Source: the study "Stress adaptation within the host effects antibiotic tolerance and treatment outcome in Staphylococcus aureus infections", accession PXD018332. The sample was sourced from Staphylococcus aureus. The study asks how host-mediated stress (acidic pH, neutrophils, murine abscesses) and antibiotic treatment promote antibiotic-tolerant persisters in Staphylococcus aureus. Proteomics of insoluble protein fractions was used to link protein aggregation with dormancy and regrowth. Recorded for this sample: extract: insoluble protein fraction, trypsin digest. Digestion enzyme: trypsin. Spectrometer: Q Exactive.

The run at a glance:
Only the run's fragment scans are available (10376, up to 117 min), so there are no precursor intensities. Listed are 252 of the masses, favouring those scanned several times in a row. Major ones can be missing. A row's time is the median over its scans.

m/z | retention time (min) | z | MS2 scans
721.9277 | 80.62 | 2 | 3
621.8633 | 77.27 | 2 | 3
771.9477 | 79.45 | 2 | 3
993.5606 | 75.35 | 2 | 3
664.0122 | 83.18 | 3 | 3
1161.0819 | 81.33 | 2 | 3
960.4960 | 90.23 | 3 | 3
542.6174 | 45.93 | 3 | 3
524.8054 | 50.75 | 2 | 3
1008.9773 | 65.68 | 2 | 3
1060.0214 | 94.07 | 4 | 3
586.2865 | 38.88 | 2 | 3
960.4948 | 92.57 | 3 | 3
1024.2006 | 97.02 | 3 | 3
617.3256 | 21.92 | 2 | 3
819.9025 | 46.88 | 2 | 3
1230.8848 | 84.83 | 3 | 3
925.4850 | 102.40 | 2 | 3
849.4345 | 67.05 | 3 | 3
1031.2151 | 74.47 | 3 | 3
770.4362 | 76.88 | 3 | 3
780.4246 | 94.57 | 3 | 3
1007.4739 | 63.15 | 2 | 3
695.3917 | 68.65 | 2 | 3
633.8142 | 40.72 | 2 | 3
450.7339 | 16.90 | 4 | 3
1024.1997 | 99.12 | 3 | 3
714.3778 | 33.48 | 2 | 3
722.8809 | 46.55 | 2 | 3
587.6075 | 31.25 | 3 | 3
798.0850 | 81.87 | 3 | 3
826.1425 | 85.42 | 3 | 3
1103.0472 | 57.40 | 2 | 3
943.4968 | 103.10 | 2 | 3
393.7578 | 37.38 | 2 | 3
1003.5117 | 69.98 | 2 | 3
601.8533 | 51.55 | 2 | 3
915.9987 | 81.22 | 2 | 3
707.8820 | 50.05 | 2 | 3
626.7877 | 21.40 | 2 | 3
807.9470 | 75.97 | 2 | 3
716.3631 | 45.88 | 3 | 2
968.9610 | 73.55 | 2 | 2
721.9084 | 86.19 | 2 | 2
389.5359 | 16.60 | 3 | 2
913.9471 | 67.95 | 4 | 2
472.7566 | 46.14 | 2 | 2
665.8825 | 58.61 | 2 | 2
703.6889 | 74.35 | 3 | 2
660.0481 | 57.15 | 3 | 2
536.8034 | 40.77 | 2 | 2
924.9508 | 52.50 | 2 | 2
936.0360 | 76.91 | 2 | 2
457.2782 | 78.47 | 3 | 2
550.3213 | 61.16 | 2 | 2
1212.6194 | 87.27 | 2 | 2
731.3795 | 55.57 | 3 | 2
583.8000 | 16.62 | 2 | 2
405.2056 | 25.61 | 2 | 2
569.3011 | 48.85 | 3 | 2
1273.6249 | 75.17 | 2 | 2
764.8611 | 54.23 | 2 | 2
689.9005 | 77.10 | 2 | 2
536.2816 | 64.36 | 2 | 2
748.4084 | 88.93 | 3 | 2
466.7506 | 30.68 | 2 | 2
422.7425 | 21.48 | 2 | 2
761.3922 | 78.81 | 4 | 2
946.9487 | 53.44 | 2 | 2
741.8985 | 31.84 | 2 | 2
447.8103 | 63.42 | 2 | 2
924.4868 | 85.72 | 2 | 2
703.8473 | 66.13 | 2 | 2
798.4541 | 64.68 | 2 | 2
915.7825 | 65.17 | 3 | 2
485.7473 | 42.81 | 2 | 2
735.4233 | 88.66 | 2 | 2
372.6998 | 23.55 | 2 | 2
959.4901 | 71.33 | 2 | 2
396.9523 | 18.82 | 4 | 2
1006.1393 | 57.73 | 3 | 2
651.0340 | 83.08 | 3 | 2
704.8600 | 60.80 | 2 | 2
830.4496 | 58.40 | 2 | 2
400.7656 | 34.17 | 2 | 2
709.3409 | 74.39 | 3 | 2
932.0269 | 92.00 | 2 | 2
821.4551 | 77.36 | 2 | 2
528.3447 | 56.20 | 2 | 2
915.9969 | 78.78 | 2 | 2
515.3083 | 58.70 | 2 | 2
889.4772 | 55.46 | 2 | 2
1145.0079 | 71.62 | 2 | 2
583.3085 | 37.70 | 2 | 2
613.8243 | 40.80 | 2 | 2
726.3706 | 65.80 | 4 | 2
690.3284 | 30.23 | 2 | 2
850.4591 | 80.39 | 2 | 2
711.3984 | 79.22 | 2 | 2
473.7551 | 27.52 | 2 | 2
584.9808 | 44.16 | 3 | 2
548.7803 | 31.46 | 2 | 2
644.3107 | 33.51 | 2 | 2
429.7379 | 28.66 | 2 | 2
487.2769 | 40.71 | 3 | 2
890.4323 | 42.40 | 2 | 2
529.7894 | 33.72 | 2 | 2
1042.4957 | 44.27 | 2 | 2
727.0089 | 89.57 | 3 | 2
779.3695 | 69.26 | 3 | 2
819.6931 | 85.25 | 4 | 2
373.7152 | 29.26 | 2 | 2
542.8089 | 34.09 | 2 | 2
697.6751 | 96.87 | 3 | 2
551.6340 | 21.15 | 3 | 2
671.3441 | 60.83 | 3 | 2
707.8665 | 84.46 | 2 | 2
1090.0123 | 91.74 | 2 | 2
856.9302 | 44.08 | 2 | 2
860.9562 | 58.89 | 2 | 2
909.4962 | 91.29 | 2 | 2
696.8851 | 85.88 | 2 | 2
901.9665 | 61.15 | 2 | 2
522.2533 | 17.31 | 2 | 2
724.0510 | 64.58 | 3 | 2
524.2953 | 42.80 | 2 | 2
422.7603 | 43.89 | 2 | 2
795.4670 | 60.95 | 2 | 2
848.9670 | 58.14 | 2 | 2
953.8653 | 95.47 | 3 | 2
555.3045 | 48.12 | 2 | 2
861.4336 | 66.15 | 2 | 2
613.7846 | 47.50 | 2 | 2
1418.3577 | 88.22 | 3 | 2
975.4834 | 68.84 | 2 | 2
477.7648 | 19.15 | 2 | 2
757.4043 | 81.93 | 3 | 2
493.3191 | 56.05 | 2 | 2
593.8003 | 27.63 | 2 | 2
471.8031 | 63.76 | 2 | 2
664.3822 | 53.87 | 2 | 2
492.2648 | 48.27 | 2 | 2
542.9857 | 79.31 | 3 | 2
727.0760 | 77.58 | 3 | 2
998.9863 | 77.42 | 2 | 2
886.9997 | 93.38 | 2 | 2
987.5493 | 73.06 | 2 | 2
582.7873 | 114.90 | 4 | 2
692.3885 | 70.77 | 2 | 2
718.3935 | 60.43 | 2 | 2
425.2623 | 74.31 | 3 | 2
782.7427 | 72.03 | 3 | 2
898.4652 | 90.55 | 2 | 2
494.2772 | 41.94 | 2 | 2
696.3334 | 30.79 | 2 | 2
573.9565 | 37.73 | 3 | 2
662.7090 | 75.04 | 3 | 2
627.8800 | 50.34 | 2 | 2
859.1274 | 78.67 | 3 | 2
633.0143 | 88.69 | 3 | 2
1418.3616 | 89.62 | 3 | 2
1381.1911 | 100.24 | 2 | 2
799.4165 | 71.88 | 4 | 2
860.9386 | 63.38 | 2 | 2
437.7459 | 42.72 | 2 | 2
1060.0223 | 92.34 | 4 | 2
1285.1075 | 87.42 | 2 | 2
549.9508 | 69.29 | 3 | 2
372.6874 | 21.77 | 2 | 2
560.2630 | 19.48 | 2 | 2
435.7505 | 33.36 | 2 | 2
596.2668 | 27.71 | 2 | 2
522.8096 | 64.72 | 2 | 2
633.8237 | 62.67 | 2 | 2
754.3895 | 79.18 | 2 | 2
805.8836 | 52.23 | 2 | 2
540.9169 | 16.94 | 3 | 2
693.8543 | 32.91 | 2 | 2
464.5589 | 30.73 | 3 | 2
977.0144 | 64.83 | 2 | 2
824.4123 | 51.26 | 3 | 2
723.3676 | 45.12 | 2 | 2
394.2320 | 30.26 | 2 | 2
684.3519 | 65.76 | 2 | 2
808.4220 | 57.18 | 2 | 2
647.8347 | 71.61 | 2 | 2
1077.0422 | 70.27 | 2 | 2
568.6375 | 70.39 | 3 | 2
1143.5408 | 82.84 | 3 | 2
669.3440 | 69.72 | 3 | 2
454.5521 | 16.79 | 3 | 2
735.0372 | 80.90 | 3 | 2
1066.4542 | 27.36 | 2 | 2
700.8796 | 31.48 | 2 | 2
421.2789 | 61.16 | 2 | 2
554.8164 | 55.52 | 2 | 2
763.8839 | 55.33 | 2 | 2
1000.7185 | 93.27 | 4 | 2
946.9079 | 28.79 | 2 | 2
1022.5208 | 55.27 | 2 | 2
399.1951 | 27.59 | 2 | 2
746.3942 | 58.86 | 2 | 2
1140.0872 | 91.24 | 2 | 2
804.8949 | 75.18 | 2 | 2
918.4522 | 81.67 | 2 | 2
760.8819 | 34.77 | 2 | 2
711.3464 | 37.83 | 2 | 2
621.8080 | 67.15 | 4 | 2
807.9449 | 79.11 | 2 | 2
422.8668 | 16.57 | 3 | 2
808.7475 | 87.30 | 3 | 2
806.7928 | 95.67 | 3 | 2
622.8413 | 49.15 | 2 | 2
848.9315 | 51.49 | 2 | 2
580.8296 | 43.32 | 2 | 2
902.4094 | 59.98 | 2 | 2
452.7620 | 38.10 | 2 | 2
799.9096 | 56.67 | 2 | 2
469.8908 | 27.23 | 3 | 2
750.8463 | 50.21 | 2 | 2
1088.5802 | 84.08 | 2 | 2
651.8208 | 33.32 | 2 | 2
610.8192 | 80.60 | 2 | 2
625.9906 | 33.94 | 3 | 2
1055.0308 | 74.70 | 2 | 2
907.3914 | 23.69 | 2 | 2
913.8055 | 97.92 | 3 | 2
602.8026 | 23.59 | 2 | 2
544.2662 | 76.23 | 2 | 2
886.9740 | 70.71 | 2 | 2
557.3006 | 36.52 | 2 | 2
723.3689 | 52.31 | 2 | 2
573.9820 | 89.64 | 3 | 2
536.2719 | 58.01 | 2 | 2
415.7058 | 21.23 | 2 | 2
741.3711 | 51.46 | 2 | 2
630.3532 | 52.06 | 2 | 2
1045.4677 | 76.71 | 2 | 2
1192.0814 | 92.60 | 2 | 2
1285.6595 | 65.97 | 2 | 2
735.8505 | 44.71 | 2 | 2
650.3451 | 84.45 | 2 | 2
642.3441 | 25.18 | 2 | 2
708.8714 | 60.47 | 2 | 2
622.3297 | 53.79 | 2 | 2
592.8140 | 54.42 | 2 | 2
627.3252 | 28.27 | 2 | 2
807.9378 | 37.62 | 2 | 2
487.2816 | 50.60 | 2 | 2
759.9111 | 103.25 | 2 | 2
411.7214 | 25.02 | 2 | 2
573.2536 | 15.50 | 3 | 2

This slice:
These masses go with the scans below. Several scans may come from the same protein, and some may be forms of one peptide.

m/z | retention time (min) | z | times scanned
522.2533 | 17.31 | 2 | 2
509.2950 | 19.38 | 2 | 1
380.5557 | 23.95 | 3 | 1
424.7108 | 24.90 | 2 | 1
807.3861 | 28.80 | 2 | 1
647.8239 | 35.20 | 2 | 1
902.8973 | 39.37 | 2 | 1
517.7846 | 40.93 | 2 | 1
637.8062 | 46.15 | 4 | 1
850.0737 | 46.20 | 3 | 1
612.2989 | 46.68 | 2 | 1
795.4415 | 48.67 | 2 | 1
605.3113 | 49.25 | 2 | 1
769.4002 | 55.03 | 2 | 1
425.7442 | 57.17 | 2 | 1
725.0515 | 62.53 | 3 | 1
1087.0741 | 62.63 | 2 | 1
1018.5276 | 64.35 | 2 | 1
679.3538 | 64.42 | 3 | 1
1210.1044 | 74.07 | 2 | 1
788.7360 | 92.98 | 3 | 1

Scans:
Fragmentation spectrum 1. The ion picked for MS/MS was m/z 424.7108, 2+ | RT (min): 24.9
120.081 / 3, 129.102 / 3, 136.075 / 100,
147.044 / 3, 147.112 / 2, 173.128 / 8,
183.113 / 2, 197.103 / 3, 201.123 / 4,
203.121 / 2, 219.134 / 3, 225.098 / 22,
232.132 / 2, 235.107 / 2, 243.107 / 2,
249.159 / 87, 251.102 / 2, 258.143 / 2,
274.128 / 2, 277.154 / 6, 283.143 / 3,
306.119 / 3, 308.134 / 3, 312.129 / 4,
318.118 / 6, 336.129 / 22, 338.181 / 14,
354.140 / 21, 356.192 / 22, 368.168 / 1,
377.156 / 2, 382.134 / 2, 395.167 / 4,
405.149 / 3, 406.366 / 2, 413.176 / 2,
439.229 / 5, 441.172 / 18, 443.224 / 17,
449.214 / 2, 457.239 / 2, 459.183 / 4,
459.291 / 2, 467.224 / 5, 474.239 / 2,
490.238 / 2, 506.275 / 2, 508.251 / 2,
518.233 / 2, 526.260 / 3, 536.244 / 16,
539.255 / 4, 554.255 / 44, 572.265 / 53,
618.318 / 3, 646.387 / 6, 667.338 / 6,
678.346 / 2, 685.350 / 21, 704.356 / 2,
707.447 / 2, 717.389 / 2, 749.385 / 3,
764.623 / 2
Assigned peaks:
mz,ion
136.075,imm(Y)
249.159,a2
572.265,y5
554.255,y5-H2O
336.129,internal ESH-H2O
356.192,y3
225.098,internal SH
354.140,internal ESH
685.350,y6
441.172,internal ESHS
443.224,y4
338.181,y3-H2O
667.338,y6-H2O
277.154,b2
467.224,internal IESH
312.129,internal SHS
201.123,y2-H2O
219.134,y2
197.103,internal SH-CO
Rank 1: YIESHSI
Confidence in the match: firm, 99%
Other contenders: none close
Source protein: D-alanine aminotransferase (dat, P63511)

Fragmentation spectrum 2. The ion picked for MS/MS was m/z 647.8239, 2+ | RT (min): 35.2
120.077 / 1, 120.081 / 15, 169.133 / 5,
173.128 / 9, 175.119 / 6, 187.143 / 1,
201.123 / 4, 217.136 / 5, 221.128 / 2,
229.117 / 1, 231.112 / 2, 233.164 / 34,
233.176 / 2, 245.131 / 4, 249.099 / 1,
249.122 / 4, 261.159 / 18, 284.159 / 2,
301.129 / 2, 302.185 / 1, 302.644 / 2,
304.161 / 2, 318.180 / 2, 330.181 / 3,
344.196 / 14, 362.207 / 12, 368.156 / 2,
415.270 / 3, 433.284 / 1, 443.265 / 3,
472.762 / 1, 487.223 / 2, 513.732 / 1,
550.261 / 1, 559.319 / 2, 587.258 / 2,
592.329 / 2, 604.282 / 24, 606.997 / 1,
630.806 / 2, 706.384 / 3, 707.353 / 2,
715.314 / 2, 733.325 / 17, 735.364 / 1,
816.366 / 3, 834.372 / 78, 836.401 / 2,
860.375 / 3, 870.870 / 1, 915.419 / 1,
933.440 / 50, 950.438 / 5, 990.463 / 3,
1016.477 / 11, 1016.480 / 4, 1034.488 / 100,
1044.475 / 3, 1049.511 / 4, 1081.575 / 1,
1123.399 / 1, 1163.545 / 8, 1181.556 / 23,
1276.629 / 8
Assigned peaks:
mz,ion
1034.488,y8
834.372,y6
933.440,y7
233.164,a2
604.282,y4
1181.556,y9
261.159,b2
733.325,y5
120.081,imm(F)
344.196,b3-H2O
362.207,b3
173.128,internal TV-CO
1163.545,y9-H2O
175.119,y1
249.122,internal FT
201.123,internal TV
1016.480,y8-H2O
816.366,y6-H2O
443.265,b4-H2O
231.112,internal FT-H2O
304.161,y2
587.258,y4-NH3
221.128,internal FT-CO
368.156,internal TEH
301.129,internal HY
715.314,y5-H2O
Rank 1: LFTVTEHYER
Confidence in the match: firm, 99%
Other contenders: none close
Source protein: D-alanine aminotransferase (dat, P63511)

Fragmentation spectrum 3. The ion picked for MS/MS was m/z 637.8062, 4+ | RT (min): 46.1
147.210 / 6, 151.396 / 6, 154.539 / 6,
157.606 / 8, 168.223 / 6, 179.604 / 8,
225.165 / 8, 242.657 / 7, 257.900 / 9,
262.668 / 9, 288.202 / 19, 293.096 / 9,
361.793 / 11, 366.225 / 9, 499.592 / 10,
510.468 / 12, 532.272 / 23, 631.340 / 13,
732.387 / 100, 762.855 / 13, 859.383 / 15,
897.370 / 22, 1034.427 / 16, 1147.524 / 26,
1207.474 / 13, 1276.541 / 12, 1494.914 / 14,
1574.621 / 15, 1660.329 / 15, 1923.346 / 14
Assigned peaks:
mz,ion
732.387,y6
1147.524,b9
532.272,y4
897.370,b7
288.202,y2
1034.427,b8
859.383,b15 2+
631.340,y5
Rank 1: SYDRPYDHLENGVNGVTVEDIR
Confidence in the match: good, 90%
Other contenders: none close
Source protein: D-alanine aminotransferase (dat, P63511)

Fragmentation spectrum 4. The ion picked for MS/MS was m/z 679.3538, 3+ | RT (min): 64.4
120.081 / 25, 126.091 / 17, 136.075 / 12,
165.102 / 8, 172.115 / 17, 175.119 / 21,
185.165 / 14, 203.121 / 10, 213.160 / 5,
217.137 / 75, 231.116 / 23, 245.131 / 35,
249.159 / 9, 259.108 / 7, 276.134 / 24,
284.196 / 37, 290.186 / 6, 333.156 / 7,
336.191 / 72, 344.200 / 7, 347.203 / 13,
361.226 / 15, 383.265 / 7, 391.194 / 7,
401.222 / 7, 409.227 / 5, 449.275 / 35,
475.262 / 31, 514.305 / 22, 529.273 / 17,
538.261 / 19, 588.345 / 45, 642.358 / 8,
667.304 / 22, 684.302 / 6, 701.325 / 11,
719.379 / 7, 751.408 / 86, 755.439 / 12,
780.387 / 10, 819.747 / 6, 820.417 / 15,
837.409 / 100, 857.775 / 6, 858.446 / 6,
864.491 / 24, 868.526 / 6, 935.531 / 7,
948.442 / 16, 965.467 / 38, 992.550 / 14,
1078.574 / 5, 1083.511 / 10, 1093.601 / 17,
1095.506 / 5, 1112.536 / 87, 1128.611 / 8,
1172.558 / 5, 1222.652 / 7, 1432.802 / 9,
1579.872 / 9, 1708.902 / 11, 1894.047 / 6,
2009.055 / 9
Assigned peaks:
mz,ion
751.408,y6
588.345,y5
475.262,y4
864.491,y7
175.119,y1
1093.601,y10
992.550,y9
185.165,a2
347.203,y3
136.075,imm(Y)
701.325,b6
1083.511,b10-H2O
165.102,y3-H2O 2+
935.531,y8
1222.652,y11
684.302,b6-NH3
1172.558,b11
213.160,b2
Rank 1: LVDMNQIETGAIYIQATR
Confidence in the match: firm, 99%
Other contenders: none close
Source protein: D-alanine aminotransferase (dat, P63511)
Further peaks fit a co-eluting peptide: MIFQGLEFTDR, charge 2, m/z 678.83; its peaks: b2 245.131, y3 391.194, y4 538.261, y5 667.304, y6 780.387, y7 837.409, y8 965.467, y9 1112.536

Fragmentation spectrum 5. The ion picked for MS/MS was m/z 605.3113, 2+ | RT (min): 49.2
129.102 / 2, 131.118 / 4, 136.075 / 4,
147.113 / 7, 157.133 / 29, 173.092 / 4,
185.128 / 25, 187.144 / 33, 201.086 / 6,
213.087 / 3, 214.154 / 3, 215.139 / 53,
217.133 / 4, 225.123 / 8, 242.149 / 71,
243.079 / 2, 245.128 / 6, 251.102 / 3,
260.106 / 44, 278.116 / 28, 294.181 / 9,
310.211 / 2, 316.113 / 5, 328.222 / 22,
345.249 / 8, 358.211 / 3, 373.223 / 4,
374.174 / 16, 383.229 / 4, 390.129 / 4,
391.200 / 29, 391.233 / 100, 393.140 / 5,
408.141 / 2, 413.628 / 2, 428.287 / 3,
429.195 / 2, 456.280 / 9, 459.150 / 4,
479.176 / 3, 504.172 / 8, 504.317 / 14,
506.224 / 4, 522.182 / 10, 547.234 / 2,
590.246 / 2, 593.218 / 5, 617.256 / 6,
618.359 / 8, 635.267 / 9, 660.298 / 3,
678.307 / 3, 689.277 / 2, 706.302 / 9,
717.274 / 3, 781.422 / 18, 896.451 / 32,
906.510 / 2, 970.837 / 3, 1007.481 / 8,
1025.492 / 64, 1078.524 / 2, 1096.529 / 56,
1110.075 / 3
Assigned peaks:
mz,ion
391.233,y3
1025.492,y8
1096.529,y9
896.451,y7
157.133,a2
185.128,b2
781.422,y6
504.317,y4
522.182,internal EDYN
706.302,b6
294.181,y2
1007.481,y8-H2O
618.359,y5
147.113,y1
245.128,internal PF
201.086,internal AE
393.140,internal DYN
316.113,internal AED
373.223,y3-H2O
136.075,imm(Y)
217.133,internal PF-CO
506.224,internal DYNI
390.129,internal EDY-H2O
173.092,internal AE-CO
678.307,a6
479.176,internal AEDY
358.211,internal IPF
1078.524,y9-H2O
429.195,b4
129.102,y1-H2O
689.277,b6-NH3
408.141,internal EDY
Rank 1: IAEDYNIPFK
Confidence in the match: firm, 99%
Other contenders: none close
Source protein: D-alanine aminotransferase (dat, P63511)

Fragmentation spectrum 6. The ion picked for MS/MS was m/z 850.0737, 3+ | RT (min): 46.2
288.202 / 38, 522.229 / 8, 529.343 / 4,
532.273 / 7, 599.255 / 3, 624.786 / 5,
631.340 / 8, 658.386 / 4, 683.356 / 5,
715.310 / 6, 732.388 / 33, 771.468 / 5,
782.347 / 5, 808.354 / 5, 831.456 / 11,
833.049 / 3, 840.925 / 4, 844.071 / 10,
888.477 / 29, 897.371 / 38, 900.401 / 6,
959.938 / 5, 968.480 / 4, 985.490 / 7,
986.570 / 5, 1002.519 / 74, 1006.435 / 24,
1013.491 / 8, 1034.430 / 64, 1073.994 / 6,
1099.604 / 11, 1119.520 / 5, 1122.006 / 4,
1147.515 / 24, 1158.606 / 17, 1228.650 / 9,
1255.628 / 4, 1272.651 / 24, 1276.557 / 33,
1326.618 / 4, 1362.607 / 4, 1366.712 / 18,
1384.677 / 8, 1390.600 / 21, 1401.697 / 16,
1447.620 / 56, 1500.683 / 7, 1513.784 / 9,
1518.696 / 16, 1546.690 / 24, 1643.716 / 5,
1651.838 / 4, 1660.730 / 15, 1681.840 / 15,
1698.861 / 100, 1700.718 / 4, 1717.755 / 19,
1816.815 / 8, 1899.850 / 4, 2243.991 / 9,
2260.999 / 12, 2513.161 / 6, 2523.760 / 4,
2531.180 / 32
The same neutral mass as scan 3, in a different charge state and at about the same time. Recurring here: scan 3's b7, b8, b9, y2, y4, y5 and y6.
Assigned peaks:
mz,ion
1002.519,y9
1034.430,b8
1447.620,b12
897.371,b7
288.202,y2
732.388,y6
1276.557,b10
888.477,y8
1006.435,a8
1546.690,b13
1147.515,b9
1272.651,y12
1390.600,b11
1717.755,b15
1158.606,y11
1518.696,a13
1401.697,y13
1660.730,b14
2260.999,b20
831.456,y7
844.071,prec-H2O 3+
2243.991,b20-NH3
631.340,y5
1816.815,b16
1384.677,y13-NH3
522.229,b4
985.490,y9-NH3
532.273,y4
715.310,b12-H2O 2+
900.401,b16-NH3 2+
782.347,b6
1119.520,a9
1643.716,b14-NH3
1255.628,y12-NH3
1362.607,a11
1651.838,y15
1899.850,b17-H2O
1700.718,b15-NH3
1122.006,b20-H2O 2+
Rank 1: SYDRPYDHLENGVNGVTVEDIR
Confidence in the match: firm, 99%
Other contenders: none close
Source protein: D-alanine aminotransferase (dat, P63511)
Further peaks fit a co-eluting peptide: GQFHENDVIEGVVVR, charge 2, m/z 849.44; its peaks: y5 529.343, b5 599.255, y6 658.386, y7 771.468, y10 1099.604, y11 1228.650

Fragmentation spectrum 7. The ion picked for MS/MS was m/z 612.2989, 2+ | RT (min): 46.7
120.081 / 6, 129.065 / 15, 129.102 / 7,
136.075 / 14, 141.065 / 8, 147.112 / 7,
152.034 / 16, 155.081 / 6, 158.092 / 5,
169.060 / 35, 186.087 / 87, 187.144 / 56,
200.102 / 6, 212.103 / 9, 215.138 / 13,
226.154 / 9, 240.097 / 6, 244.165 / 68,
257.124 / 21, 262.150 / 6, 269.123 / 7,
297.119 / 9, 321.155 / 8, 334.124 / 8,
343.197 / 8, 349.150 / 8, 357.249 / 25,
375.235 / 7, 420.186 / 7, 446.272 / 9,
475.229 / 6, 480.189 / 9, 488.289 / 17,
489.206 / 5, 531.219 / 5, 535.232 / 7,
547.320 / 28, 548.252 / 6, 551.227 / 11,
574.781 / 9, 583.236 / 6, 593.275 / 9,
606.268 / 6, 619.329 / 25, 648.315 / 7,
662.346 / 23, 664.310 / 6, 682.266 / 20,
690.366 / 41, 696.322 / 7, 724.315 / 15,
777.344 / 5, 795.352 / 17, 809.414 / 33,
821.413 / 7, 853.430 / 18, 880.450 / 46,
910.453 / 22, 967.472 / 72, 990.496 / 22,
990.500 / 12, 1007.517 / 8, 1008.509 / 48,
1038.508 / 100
Assigned peaks:
mz,ion
1038.508,y10
186.087,b2
967.472,y9
244.165,y2
690.366,y6
169.060,b2-NH3
357.249,y3
619.329,y5
910.453,y8
257.124,b3
853.430,y7
488.289,y4
129.065,internal AG
136.075,imm(Y)
297.119,b4-NH3
226.154,y2-H2O
349.150,internal AGGY
334.124,internal AMM
129.102,y1-H2O
147.112,y1
240.097,b3-NH3
200.102,internal QA
158.092,a2
Rank 1: GQAGGYAMMLPK
Confidence in the match: firm, 99%
Other contenders: none close
Source protein: ATP-dependent zinc metalloprotease FtsH (ftsH, A0A0E7WS66)
Further peaks fit a co-eluting peptide: TIQAFDTALSR, charge 2, m/z 611.83; its peaks: b2 215.138, y2 262.150, b3 343.197, y3 375.235, y4 446.272, y5 547.320, y6 662.346, y7 809.414, y8 880.450, y9 1008.509

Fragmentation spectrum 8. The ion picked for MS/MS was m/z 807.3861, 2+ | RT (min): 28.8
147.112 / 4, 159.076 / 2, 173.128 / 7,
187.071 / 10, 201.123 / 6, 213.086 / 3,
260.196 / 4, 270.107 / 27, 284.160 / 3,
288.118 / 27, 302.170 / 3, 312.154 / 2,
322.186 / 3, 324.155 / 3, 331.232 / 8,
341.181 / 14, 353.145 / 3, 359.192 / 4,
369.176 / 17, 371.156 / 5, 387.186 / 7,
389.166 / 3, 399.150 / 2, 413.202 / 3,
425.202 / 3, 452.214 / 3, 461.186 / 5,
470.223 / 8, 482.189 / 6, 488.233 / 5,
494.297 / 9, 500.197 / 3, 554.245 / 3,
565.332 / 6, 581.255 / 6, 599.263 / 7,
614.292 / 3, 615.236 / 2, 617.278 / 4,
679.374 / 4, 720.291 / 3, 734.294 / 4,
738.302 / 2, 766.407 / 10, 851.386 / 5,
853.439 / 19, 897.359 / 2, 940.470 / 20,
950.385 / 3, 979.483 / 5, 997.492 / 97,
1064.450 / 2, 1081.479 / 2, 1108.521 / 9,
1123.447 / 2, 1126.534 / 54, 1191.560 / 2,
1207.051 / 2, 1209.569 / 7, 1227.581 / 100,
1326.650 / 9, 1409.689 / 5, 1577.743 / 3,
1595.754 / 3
Assigned peaks:
mz,ion
1227.581,y12
997.492,y10
1126.534,y11
288.118,b3
270.107,b3-H2O
940.470,y9
853.439,y8
369.176,b4-H2O
766.407,y7
187.071,b2
494.297,y4
1108.521,y11-H2O
1326.650,y13
331.232,y3
470.223,b5-H2O
387.186,b4
1209.569,y12-H2O
599.263,b6-H2O
173.128,internal TV-CO
565.332,y5
201.123,internal TV
979.483,y10-H2O
1409.689,y14-H2O
488.233,b5
617.278,b6
679.374,y6
260.196,y2
359.192,a4
147.112,y1
302.170,internal TVT
284.160,internal TVT-H2O
614.292,y12 2+
159.076,a2
Rank 1: GETVTEGSSSNAYAIK
Confidence in the match: firm, 99%
Other contenders: none close
Source protein: D-alanine aminotransferase (dat, P63511)

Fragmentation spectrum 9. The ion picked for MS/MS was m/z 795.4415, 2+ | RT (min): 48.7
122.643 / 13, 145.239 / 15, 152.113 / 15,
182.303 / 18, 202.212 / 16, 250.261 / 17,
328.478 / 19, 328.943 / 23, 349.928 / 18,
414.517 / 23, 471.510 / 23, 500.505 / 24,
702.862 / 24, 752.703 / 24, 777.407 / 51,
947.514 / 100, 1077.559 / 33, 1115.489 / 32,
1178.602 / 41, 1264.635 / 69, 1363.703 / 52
Assigned peaks:
mz,ion
947.514,y10
1264.635,y13
1363.703,y14
777.407,y8
Rank 1: ILVSTEGINGTLSGTK
Confidence in the match: good, 90%
Other contenders: none close
Source protein: tRNA uridine(34) hydroxylase (trhO, P67326)

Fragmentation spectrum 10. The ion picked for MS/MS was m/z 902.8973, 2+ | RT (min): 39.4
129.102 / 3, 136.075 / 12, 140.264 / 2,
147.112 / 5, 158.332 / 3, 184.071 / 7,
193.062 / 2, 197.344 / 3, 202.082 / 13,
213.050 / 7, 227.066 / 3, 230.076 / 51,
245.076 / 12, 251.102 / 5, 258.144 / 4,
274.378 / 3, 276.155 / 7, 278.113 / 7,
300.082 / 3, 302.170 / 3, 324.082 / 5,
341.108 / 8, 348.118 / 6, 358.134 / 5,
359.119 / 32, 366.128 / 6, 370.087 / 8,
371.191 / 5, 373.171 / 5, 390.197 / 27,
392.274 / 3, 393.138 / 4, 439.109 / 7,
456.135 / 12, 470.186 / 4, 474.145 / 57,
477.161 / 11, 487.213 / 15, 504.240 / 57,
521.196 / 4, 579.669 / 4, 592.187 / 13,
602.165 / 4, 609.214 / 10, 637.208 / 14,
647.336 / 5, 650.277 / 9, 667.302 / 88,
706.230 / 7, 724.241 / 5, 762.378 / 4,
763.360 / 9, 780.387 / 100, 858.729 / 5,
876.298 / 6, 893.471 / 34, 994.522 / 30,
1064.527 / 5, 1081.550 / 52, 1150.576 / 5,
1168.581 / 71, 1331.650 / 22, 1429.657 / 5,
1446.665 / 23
Assigned peaks:
mz,ion
780.387,y6
667.302,y5
1168.581,y10
504.240,y4
474.145,b4
1081.550,y9
230.076,b2
893.471,y7
359.119,b3
994.522,y8
390.197,y3
1446.665,y12
1331.650,y11
487.213,y4-NH3
637.208,b5
202.082,a2
456.135,b4-H2O
245.076,internal DE
136.075,imm(Y)
609.214,a5
650.277,y5-NH3
763.360,y6-NH3
341.108,b3-H2O
213.050,b2-NH3
276.155,y2
706.230,b6-H2O
278.113,internal YN
366.128,internal DYS
348.118,internal DYS-H2O
373.171,y3-NH3
251.102,internal YS
1064.527,y9-NH3
1150.576,y10-H2O
724.241,b6
1429.657,y12-NH3
358.134,internal NNE
147.112,y1
521.196,internal YNNE
258.144,y2-H2O
762.378,y6-H2O
227.066,internal DE-H2O
302.170,internal STI
129.102,y1-H2O
Rank 1: NDEDYSSTILYNNEK
Confidence in the match: firm, 99%
Other contenders: none close
Source protein: ATP-dependent zinc metalloprotease FtsH (ftsH, A0A0E7WS66)

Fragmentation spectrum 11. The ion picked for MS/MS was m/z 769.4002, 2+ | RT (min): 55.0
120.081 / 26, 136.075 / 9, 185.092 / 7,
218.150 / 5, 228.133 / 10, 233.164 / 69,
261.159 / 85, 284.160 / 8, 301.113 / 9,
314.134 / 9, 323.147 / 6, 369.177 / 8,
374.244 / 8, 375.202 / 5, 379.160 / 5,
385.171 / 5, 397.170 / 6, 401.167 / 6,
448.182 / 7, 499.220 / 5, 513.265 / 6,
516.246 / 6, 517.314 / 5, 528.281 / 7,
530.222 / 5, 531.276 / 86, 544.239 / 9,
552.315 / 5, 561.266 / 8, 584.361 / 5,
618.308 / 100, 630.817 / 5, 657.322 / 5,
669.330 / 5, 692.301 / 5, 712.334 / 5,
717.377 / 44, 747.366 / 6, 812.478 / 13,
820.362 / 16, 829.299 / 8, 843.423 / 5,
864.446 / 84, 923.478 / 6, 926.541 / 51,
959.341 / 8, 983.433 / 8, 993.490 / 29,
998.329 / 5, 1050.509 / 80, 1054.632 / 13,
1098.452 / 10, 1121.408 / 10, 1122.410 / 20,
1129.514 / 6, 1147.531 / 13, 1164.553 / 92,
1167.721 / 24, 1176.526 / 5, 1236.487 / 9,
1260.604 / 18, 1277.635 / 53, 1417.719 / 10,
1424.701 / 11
Assigned peaks:
mz,ion
618.308,y6
1164.553,y11
531.276,y5
261.159,b2
864.446,y8
1050.509,y10
233.164,a2
1277.635,y12
717.377,y7
993.490,y9
120.081,imm(F)
1260.604,y12-NH3
1147.531,y11-NH3
1424.701,y13
228.133,internal LN
301.113,internal NGE
314.134,internal PSE
284.160,internal VSP
374.244,b3
448.182,internal NGEF
185.092,internal SP
528.281,b5-NH3
401.167,internal SPSE
513.265,y5-H2O
657.322,b6-NH3
375.202,internal FLN
385.171,internal PSEA
218.150,y2
Rank 1: IFLNGEFVSPSEAK
Confidence in the match: firm, 99%
Other contenders: none close
Source protein: D-alanine aminotransferase (dat, P63511)

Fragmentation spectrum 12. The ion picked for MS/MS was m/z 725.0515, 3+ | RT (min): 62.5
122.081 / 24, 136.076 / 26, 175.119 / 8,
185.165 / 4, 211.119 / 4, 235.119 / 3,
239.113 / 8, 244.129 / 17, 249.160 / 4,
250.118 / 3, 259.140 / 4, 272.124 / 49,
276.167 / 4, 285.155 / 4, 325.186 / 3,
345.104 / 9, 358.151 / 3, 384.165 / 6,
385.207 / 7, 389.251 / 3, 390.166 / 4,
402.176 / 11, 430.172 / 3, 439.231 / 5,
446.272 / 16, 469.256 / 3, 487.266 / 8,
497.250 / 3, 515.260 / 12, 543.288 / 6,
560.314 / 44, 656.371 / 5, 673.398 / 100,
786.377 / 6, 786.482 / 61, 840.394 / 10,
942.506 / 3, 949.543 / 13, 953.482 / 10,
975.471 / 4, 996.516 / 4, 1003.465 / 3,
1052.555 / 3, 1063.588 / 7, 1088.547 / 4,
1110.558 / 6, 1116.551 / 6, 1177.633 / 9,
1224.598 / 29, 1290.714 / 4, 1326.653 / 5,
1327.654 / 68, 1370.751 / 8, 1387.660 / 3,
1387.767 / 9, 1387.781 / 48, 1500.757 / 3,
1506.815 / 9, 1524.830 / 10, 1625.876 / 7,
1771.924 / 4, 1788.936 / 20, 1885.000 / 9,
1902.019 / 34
Assigned peaks:
mz,ion
673.398,y6
786.482,y7
272.124,b3
560.314,y5
1902.019,y16
1224.598,b11
136.076,imm(Y)
1788.936,y15
244.129,a3
446.272,y4
949.543,y8
515.260,internal IYTH
402.176,internal YTH
1524.830,y13
1885.000,y16-NH3
1177.633,y10
1387.767,y12
1506.815,y13-H2O
239.113,internal TH
175.119,y1
1370.751,y12-NH3
1063.588,y9
385.207,b4
1625.876,y14
786.377,b7
1110.558,b10
384.165,internal YTH-H2O
543.288,y5-NH3
656.371,y6-NH3
439.231,internal PINN
285.155,internal LNG
276.167,y2
996.516,b9
1771.924,y15-NH3
211.119,internal TH-CO
1290.714,y11
259.140,y2-NH3
389.251,y3
1500.757,b13
235.119,internal HP
325.186,internal PIN
1387.660,b12
942.506,y16-H2O 2+
Rank 1: DGVIYTHPINNYILNGITR
Confidence in the match: firm, 99%
Other contenders: none close
Source protein: D-alanine aminotransferase (dat, P63511)

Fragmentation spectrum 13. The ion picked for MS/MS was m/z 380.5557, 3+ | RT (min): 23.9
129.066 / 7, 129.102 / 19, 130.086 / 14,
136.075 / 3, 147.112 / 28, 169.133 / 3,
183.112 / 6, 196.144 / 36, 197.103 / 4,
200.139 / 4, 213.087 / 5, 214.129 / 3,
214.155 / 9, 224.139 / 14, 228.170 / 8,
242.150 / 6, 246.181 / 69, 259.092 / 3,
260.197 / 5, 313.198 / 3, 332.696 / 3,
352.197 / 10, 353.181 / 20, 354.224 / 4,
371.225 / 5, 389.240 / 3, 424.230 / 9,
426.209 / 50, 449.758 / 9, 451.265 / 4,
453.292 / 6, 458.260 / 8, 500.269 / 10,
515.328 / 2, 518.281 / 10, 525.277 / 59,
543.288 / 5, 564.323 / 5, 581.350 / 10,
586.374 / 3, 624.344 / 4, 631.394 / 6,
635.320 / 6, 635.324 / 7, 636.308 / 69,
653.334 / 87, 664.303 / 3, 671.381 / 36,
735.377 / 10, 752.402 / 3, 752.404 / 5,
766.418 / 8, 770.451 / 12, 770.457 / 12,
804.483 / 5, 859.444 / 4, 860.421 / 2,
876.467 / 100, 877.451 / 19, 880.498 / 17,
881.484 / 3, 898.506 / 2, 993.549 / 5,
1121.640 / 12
Assigned peaks:
mz,ion
876.467,b8-H2O
246.181,y2
426.209,internal GRPD
671.381,y6
147.112,y1
353.181,b3-NH3
129.102,y1-H2O
877.451,b8-NH3
880.498,y8-H2O
130.086,y1-NH3
224.139,b2-H2O
770.451,y7
352.197,b3-H2O
214.155,a2
449.758,y8 2+
458.260,y4
228.170,y2-H2O
242.150,b2
213.087,internal PD
993.549,b9
451.265,b4-H2O
313.198,internal VGR
881.484,y8-NH3
214.129,internal GR
332.696,b6-H2O 2+
898.506,y8
Rank 1: QIQVGRPDVK
Confidence in the match: firm, 99%
Other contenders: none close
Source protein: ATP-dependent zinc metalloprotease FtsH (ftsH, A0A0E7WS66)

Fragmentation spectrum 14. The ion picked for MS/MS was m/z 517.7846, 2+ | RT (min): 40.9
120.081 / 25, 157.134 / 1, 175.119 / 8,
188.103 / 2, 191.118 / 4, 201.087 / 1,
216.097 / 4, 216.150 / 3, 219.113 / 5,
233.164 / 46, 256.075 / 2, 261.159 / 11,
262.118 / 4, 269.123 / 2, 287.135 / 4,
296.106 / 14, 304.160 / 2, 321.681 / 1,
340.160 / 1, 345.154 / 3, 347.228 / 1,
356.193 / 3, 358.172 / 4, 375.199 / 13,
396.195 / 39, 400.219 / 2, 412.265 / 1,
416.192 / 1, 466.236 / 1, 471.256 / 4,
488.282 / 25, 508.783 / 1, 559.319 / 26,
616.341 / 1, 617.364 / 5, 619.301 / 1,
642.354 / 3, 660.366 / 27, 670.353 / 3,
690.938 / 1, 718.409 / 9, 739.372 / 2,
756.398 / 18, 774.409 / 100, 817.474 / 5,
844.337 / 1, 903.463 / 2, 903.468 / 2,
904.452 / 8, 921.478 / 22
Assigned peaks:
mz,ion
774.409,y7
233.164,a2
660.366,b6
559.319,y5
488.282,y4
120.081,imm(F)
921.478,y8
756.398,y7-H2O
375.199,b3
261.159,b2
904.452,y8-NH3
175.119,y1
216.097,internal NT
287.135,y2-NH3
471.256,y4-NH3
358.172,b3-NH3
262.118,internal FN
642.354,b6-H2O
903.468,y8-H2O
304.160,y2
188.103,internal NT-CO
400.219,internal NTAL
321.681,y6-H2O 2+
201.087,internal AE
508.783,prec-H2O 2+
Rank 1: LFNTALAER
Confidence in the match: firm, 99%
Other contenders: none close
Source protein: Class I SAM-dependent rRNA methyltransferase (GQX37_03435, A0A850FWT4)

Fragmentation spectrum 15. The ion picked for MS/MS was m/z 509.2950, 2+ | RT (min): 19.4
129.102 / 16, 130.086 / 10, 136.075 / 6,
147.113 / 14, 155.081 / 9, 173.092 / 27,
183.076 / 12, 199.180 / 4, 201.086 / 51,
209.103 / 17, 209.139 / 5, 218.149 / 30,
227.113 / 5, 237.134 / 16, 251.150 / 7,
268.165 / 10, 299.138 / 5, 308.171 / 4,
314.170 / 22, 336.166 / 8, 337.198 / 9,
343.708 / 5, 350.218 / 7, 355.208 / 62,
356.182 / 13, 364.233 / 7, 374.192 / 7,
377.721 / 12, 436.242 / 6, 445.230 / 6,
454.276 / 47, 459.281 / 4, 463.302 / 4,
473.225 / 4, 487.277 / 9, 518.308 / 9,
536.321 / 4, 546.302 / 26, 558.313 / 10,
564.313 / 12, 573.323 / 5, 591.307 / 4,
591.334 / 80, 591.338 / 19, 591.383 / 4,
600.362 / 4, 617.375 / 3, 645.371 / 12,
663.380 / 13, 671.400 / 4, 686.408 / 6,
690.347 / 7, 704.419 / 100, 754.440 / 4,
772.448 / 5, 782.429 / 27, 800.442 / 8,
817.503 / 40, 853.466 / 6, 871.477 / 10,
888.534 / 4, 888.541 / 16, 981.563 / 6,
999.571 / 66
Assigned peaks:
mz,ion
704.419,y6
355.208,y3
201.086,b2
454.276,y4
817.503,y7
218.149,y2
173.092,a2
782.429,b7-H2O
546.302,b5-H2O
314.170,b3
591.338,y5
209.103,internal HA
888.541,y8
237.134,internal HV
129.102,y1-H2O
147.113,y1
663.380,b6
564.313,b5
183.076,b2-H2O
645.371,b6-H2O
871.477,b8
130.086,y1-NH3
487.277,internal LHVH
337.198,y3-H2O
800.442,b7
350.218,internal LHV
364.233,internal ILH
374.192,internal HVH
251.150,internal LH
436.242,b8 2+
445.230,internal HVHA
853.466,b8-H2O
209.139,internal HV-CO
772.448,a7
308.171,internal VHA
463.302,internal ILHV
536.321,a5
Rank 1: EAILHVHAK
Confidence in the match: firm, 99%
Other contenders: none close
Source protein: ATP-dependent zinc metalloprotease FtsH (ftsH, A0A0E7WS66)

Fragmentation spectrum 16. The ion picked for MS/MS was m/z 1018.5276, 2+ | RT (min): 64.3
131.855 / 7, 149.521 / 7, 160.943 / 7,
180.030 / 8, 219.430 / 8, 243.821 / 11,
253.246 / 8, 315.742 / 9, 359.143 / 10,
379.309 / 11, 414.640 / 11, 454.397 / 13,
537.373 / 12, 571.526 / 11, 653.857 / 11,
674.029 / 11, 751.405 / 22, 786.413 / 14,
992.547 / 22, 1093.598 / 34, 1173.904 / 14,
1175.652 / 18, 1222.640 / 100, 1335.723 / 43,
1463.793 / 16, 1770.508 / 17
The same neutral mass as scan 4, in a different charge state and at about the same time. Shared peaks include that scan's y6, y9, y10 and y11.
Assigned peaks:
mz,ion
1222.640,y11
1335.723,y12
1093.598,y10
751.405,y6
992.547,y9
1463.793,y13
Rank 1: LVDMNQIETGAIYIQATR
Confidence in the match: good, 90%
Other contenders: none close
Source protein: D-alanine aminotransferase (dat, P63511)

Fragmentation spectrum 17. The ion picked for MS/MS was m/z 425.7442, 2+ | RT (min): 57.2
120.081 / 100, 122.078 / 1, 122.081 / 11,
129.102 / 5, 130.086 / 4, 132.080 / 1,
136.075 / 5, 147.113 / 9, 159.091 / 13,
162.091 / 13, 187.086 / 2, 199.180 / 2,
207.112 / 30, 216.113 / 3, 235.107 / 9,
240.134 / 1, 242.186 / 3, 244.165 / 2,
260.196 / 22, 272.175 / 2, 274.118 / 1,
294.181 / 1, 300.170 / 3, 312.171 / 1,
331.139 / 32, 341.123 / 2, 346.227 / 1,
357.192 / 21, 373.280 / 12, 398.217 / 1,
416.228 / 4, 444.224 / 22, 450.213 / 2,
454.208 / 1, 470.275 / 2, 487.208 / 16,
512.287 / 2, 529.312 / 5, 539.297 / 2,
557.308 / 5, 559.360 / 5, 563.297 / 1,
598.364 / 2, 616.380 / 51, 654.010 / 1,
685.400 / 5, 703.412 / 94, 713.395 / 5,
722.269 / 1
Assigned peaks:
mz,ion
120.081,imm(F)
703.412,y6
616.380,y5
331.139,internal SGW
207.112,a2
260.196,y2
444.224,internal SGWL
357.192,internal GWL
159.091,imm(W)
373.280,y3
147.113,y1
235.107,b2
129.102,y1-H2O
685.400,y6-H2O
559.360,y4
130.086,y1-NH3
242.186,y2-H2O
300.170,internal WL
272.175,internal WL-CO
470.275,internal GWLL
274.118,b3-H2O
Rank 1: FSGWLLK
Confidence in the match: firm, 99%
Other contenders: none close
Source protein: tRNA uridine(34) hydroxylase (trhO, P67326)

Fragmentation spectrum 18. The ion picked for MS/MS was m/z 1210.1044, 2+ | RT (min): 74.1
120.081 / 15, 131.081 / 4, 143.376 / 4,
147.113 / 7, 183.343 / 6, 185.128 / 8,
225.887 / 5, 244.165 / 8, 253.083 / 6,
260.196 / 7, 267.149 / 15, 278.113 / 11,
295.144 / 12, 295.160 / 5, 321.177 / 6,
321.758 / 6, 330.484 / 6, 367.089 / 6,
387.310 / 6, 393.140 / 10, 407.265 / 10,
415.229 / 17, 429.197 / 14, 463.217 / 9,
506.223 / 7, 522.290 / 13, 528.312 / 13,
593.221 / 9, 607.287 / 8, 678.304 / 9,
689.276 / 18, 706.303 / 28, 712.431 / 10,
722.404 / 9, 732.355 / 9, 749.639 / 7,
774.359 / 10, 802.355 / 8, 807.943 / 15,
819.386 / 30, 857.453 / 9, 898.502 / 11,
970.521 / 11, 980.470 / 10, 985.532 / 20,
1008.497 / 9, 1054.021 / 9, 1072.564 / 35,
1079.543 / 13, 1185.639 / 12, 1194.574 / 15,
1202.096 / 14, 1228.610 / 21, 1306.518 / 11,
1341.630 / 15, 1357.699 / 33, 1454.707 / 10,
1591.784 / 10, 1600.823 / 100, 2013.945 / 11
Against scan 5, this peptide measures about 1209.59 Da heavier. Recurring here: that scan's b2, b4, b6 and y1. Moved by the same mass: scan 5's y3 to 1600.823 (y13 here).
Assigned peaks:
mz,ion
1600.823,y13
819.386,b7
706.303,b6
1228.610,y10
689.276,b6-NH3
120.081,imm(F)
429.197,b4
522.290,y4
970.521,y8
393.140,internal DYN
407.265,y3
463.217,internal FTVD
722.404,y6
857.453,y14 2+
732.355,internal PFKEET
678.304,a6
185.128,b2
802.355,b7-NH3
506.223,internal DYNI
147.113,y1
260.196,y2
Rank 1: IAEDYNIPFKEETFTVDFLK
Confidence in the match: firm, 99%
Other contenders: none close
Source protein: D-alanine aminotransferase (dat, P63511)

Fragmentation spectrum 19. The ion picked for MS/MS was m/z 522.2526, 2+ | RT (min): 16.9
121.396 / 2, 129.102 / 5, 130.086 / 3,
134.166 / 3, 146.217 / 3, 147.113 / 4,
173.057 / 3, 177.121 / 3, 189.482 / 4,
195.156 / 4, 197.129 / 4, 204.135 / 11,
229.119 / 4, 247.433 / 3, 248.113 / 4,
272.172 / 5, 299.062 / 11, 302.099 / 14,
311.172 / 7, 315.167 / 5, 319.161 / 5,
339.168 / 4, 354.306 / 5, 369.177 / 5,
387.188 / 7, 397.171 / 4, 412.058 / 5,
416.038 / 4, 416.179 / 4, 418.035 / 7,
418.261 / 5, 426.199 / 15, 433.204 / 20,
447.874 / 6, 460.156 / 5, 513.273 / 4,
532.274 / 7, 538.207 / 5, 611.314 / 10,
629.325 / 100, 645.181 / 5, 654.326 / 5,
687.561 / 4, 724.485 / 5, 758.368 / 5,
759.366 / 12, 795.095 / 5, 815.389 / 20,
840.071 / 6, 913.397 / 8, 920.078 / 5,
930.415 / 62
Assigned peaks:
mz,ion
629.325,y6
930.415,y9
433.204,y4
815.389,y8
426.199,internal PVND
302.099,internal DGE
204.135,y2
913.397,y9-NH3
532.274,y5
311.172,internal PVN
758.368,y7
315.167,y6 2+
129.102,y1-H2O
319.161,y3
416.179,y4-NH3
229.119,b2
397.171,b4-H2O
147.113,y1
197.129,internal PV
173.057,internal DG
130.086,y1-NH3
Rank 1: LDGEPVNDGK
Confidence in the match: firm, 99%
Other contenders: none close
Source protein: a variant or close relative of D-alanine aminotransferase (dat, P63511)

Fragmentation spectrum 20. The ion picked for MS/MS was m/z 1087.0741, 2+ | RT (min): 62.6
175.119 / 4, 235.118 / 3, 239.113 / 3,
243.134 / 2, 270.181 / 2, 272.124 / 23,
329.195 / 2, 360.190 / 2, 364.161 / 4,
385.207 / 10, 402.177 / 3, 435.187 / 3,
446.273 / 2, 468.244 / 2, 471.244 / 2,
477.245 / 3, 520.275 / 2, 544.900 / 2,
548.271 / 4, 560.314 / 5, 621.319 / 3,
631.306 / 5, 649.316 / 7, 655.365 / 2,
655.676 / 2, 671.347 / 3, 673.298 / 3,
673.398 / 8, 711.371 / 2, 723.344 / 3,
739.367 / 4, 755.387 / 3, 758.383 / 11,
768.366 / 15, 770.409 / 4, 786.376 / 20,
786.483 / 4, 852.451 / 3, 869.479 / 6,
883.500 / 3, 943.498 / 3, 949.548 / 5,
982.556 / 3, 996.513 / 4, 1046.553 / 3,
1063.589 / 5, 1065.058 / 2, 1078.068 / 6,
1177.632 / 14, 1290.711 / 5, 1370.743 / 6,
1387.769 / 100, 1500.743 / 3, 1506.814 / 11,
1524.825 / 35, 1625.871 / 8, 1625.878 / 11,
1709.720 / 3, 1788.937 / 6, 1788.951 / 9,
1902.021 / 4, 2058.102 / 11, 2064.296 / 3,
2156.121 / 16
The same neutral mass as scan 12, at another charge and at about the same time. Recurring here: that scan's y9, y10, y11, y12, y13, y14, y15 and y16.
Assigned peaks:
mz,ion
1387.769,y12
1524.825,y13
272.124,b3
786.376,b7
768.366,b7-H2O
1177.632,y10
758.383,a7
1625.878,y14
1506.814,y13-H2O
2058.102,y18
385.207,b4
673.398,y6
649.316,b6
1788.937,y15
1370.743,y12-NH3
1078.068,prec-H2O 2+
631.306,b6-H2O
1063.589,y9
1290.711,y11
949.548,y8
560.314,y5
175.119,y1
548.271,b5
996.513,b9
786.483,y7
1902.021,y16
402.177,internal YTH
1500.743,b13
235.118,internal HP
239.113,internal TH
621.319,a6
1046.553,y9-NH3
520.275,a5
446.273,y4
270.181,internal GVI
Rank 1: DGVIYTHPINNYILNGITR
Confidence in the match: firm, 99%
Other contenders: none close
Source protein: D-alanine aminotransferase (dat, P63511)

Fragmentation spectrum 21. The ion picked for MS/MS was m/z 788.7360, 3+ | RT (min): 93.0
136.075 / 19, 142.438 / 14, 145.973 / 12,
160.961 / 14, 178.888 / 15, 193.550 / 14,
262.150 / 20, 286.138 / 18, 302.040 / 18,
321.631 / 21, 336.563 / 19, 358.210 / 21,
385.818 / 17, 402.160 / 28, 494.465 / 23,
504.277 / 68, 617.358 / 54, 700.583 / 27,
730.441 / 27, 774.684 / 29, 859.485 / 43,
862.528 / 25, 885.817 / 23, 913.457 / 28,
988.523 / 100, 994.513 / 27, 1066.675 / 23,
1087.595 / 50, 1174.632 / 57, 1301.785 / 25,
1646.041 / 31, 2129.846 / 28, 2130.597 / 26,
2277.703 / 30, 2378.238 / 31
Assigned peaks:
mz,ion
988.523,y8
504.277,y4
1174.632,y10
617.358,y5
1087.595,y9
859.485,y7
913.457,b9
402.160,b4
730.441,y6
358.210,y3-NH3
262.150,y2
136.075,imm(Y)
286.138,internal GLD
Rank 1: SANEIGLDLNYSVEELIELSR
Confidence in the match: firm, 99%
Other contenders: none close
Source protein: D-alanine aminotransferase (dat, P63511)

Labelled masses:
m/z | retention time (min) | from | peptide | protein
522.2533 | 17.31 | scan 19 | LDGEPVNDGK | a variant or close relative of dat
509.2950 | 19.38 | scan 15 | EAILHVHAK | ftsH
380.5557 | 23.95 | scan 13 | QIQVGRPDVK | ftsH
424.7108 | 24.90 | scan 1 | YIESHSI | dat
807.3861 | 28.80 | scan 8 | GETVTEGSSSNAYAIK | dat
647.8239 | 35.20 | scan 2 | LFTVTEHYER | dat
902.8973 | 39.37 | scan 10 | NDEDYSSTILYNNEK | ftsH
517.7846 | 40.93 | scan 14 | LFNTALAER | Class I SAM-dependent rRNA methyltransferase (A0A850FWT4)
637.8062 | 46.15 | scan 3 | SYDRPYDHLENGVNGVTVEDIR | dat
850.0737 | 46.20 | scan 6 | SYDRPYDHLENGVNGVTVEDIR | dat
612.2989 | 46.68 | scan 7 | GQAGGYAMMLPK | ftsH
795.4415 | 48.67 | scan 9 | ILVSTEGINGTLSGTK | trhO
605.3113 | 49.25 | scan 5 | IAEDYNIPFK | dat
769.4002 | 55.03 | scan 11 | IFLNGEFVSPSEAK | dat
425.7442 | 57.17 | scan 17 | FSGWLLK | trhO
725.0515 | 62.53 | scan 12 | DGVIYTHPINNYILNGITR | dat
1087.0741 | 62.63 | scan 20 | DGVIYTHPINNYILNGITR | dat
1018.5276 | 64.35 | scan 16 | LVDMNQIETGAIYIQATR | dat
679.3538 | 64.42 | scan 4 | LVDMNQIETGAIYIQATR | dat
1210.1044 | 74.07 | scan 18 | IAEDYNIPFKEETFTVDFLK | dat
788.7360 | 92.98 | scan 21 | SANEIGLDLNYSVEELIELSR | dat

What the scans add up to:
- Scans 1, 2, 3, 4, 5, 6, 8, 11, 12, 16, 18, 19, 20 and 21: 11 peptides of D-alanine aminotransferase (dat, P63511) or of its close relatives.
- Scans 7, 10, 13 and 15: 4 peptides of ATP-dependent zinc metalloprotease FtsH (ftsH, A0A0E7WS66). These scans cover residues 69-83, 329-338, 341-349 and 453-464 of its 697 residues.
- Scans 9 and 17: 2 peptides of tRNA uridine(34) hydroxylase (trhO, P67326). These scans cover residues 37-52 and 186-192 of its 318 residues.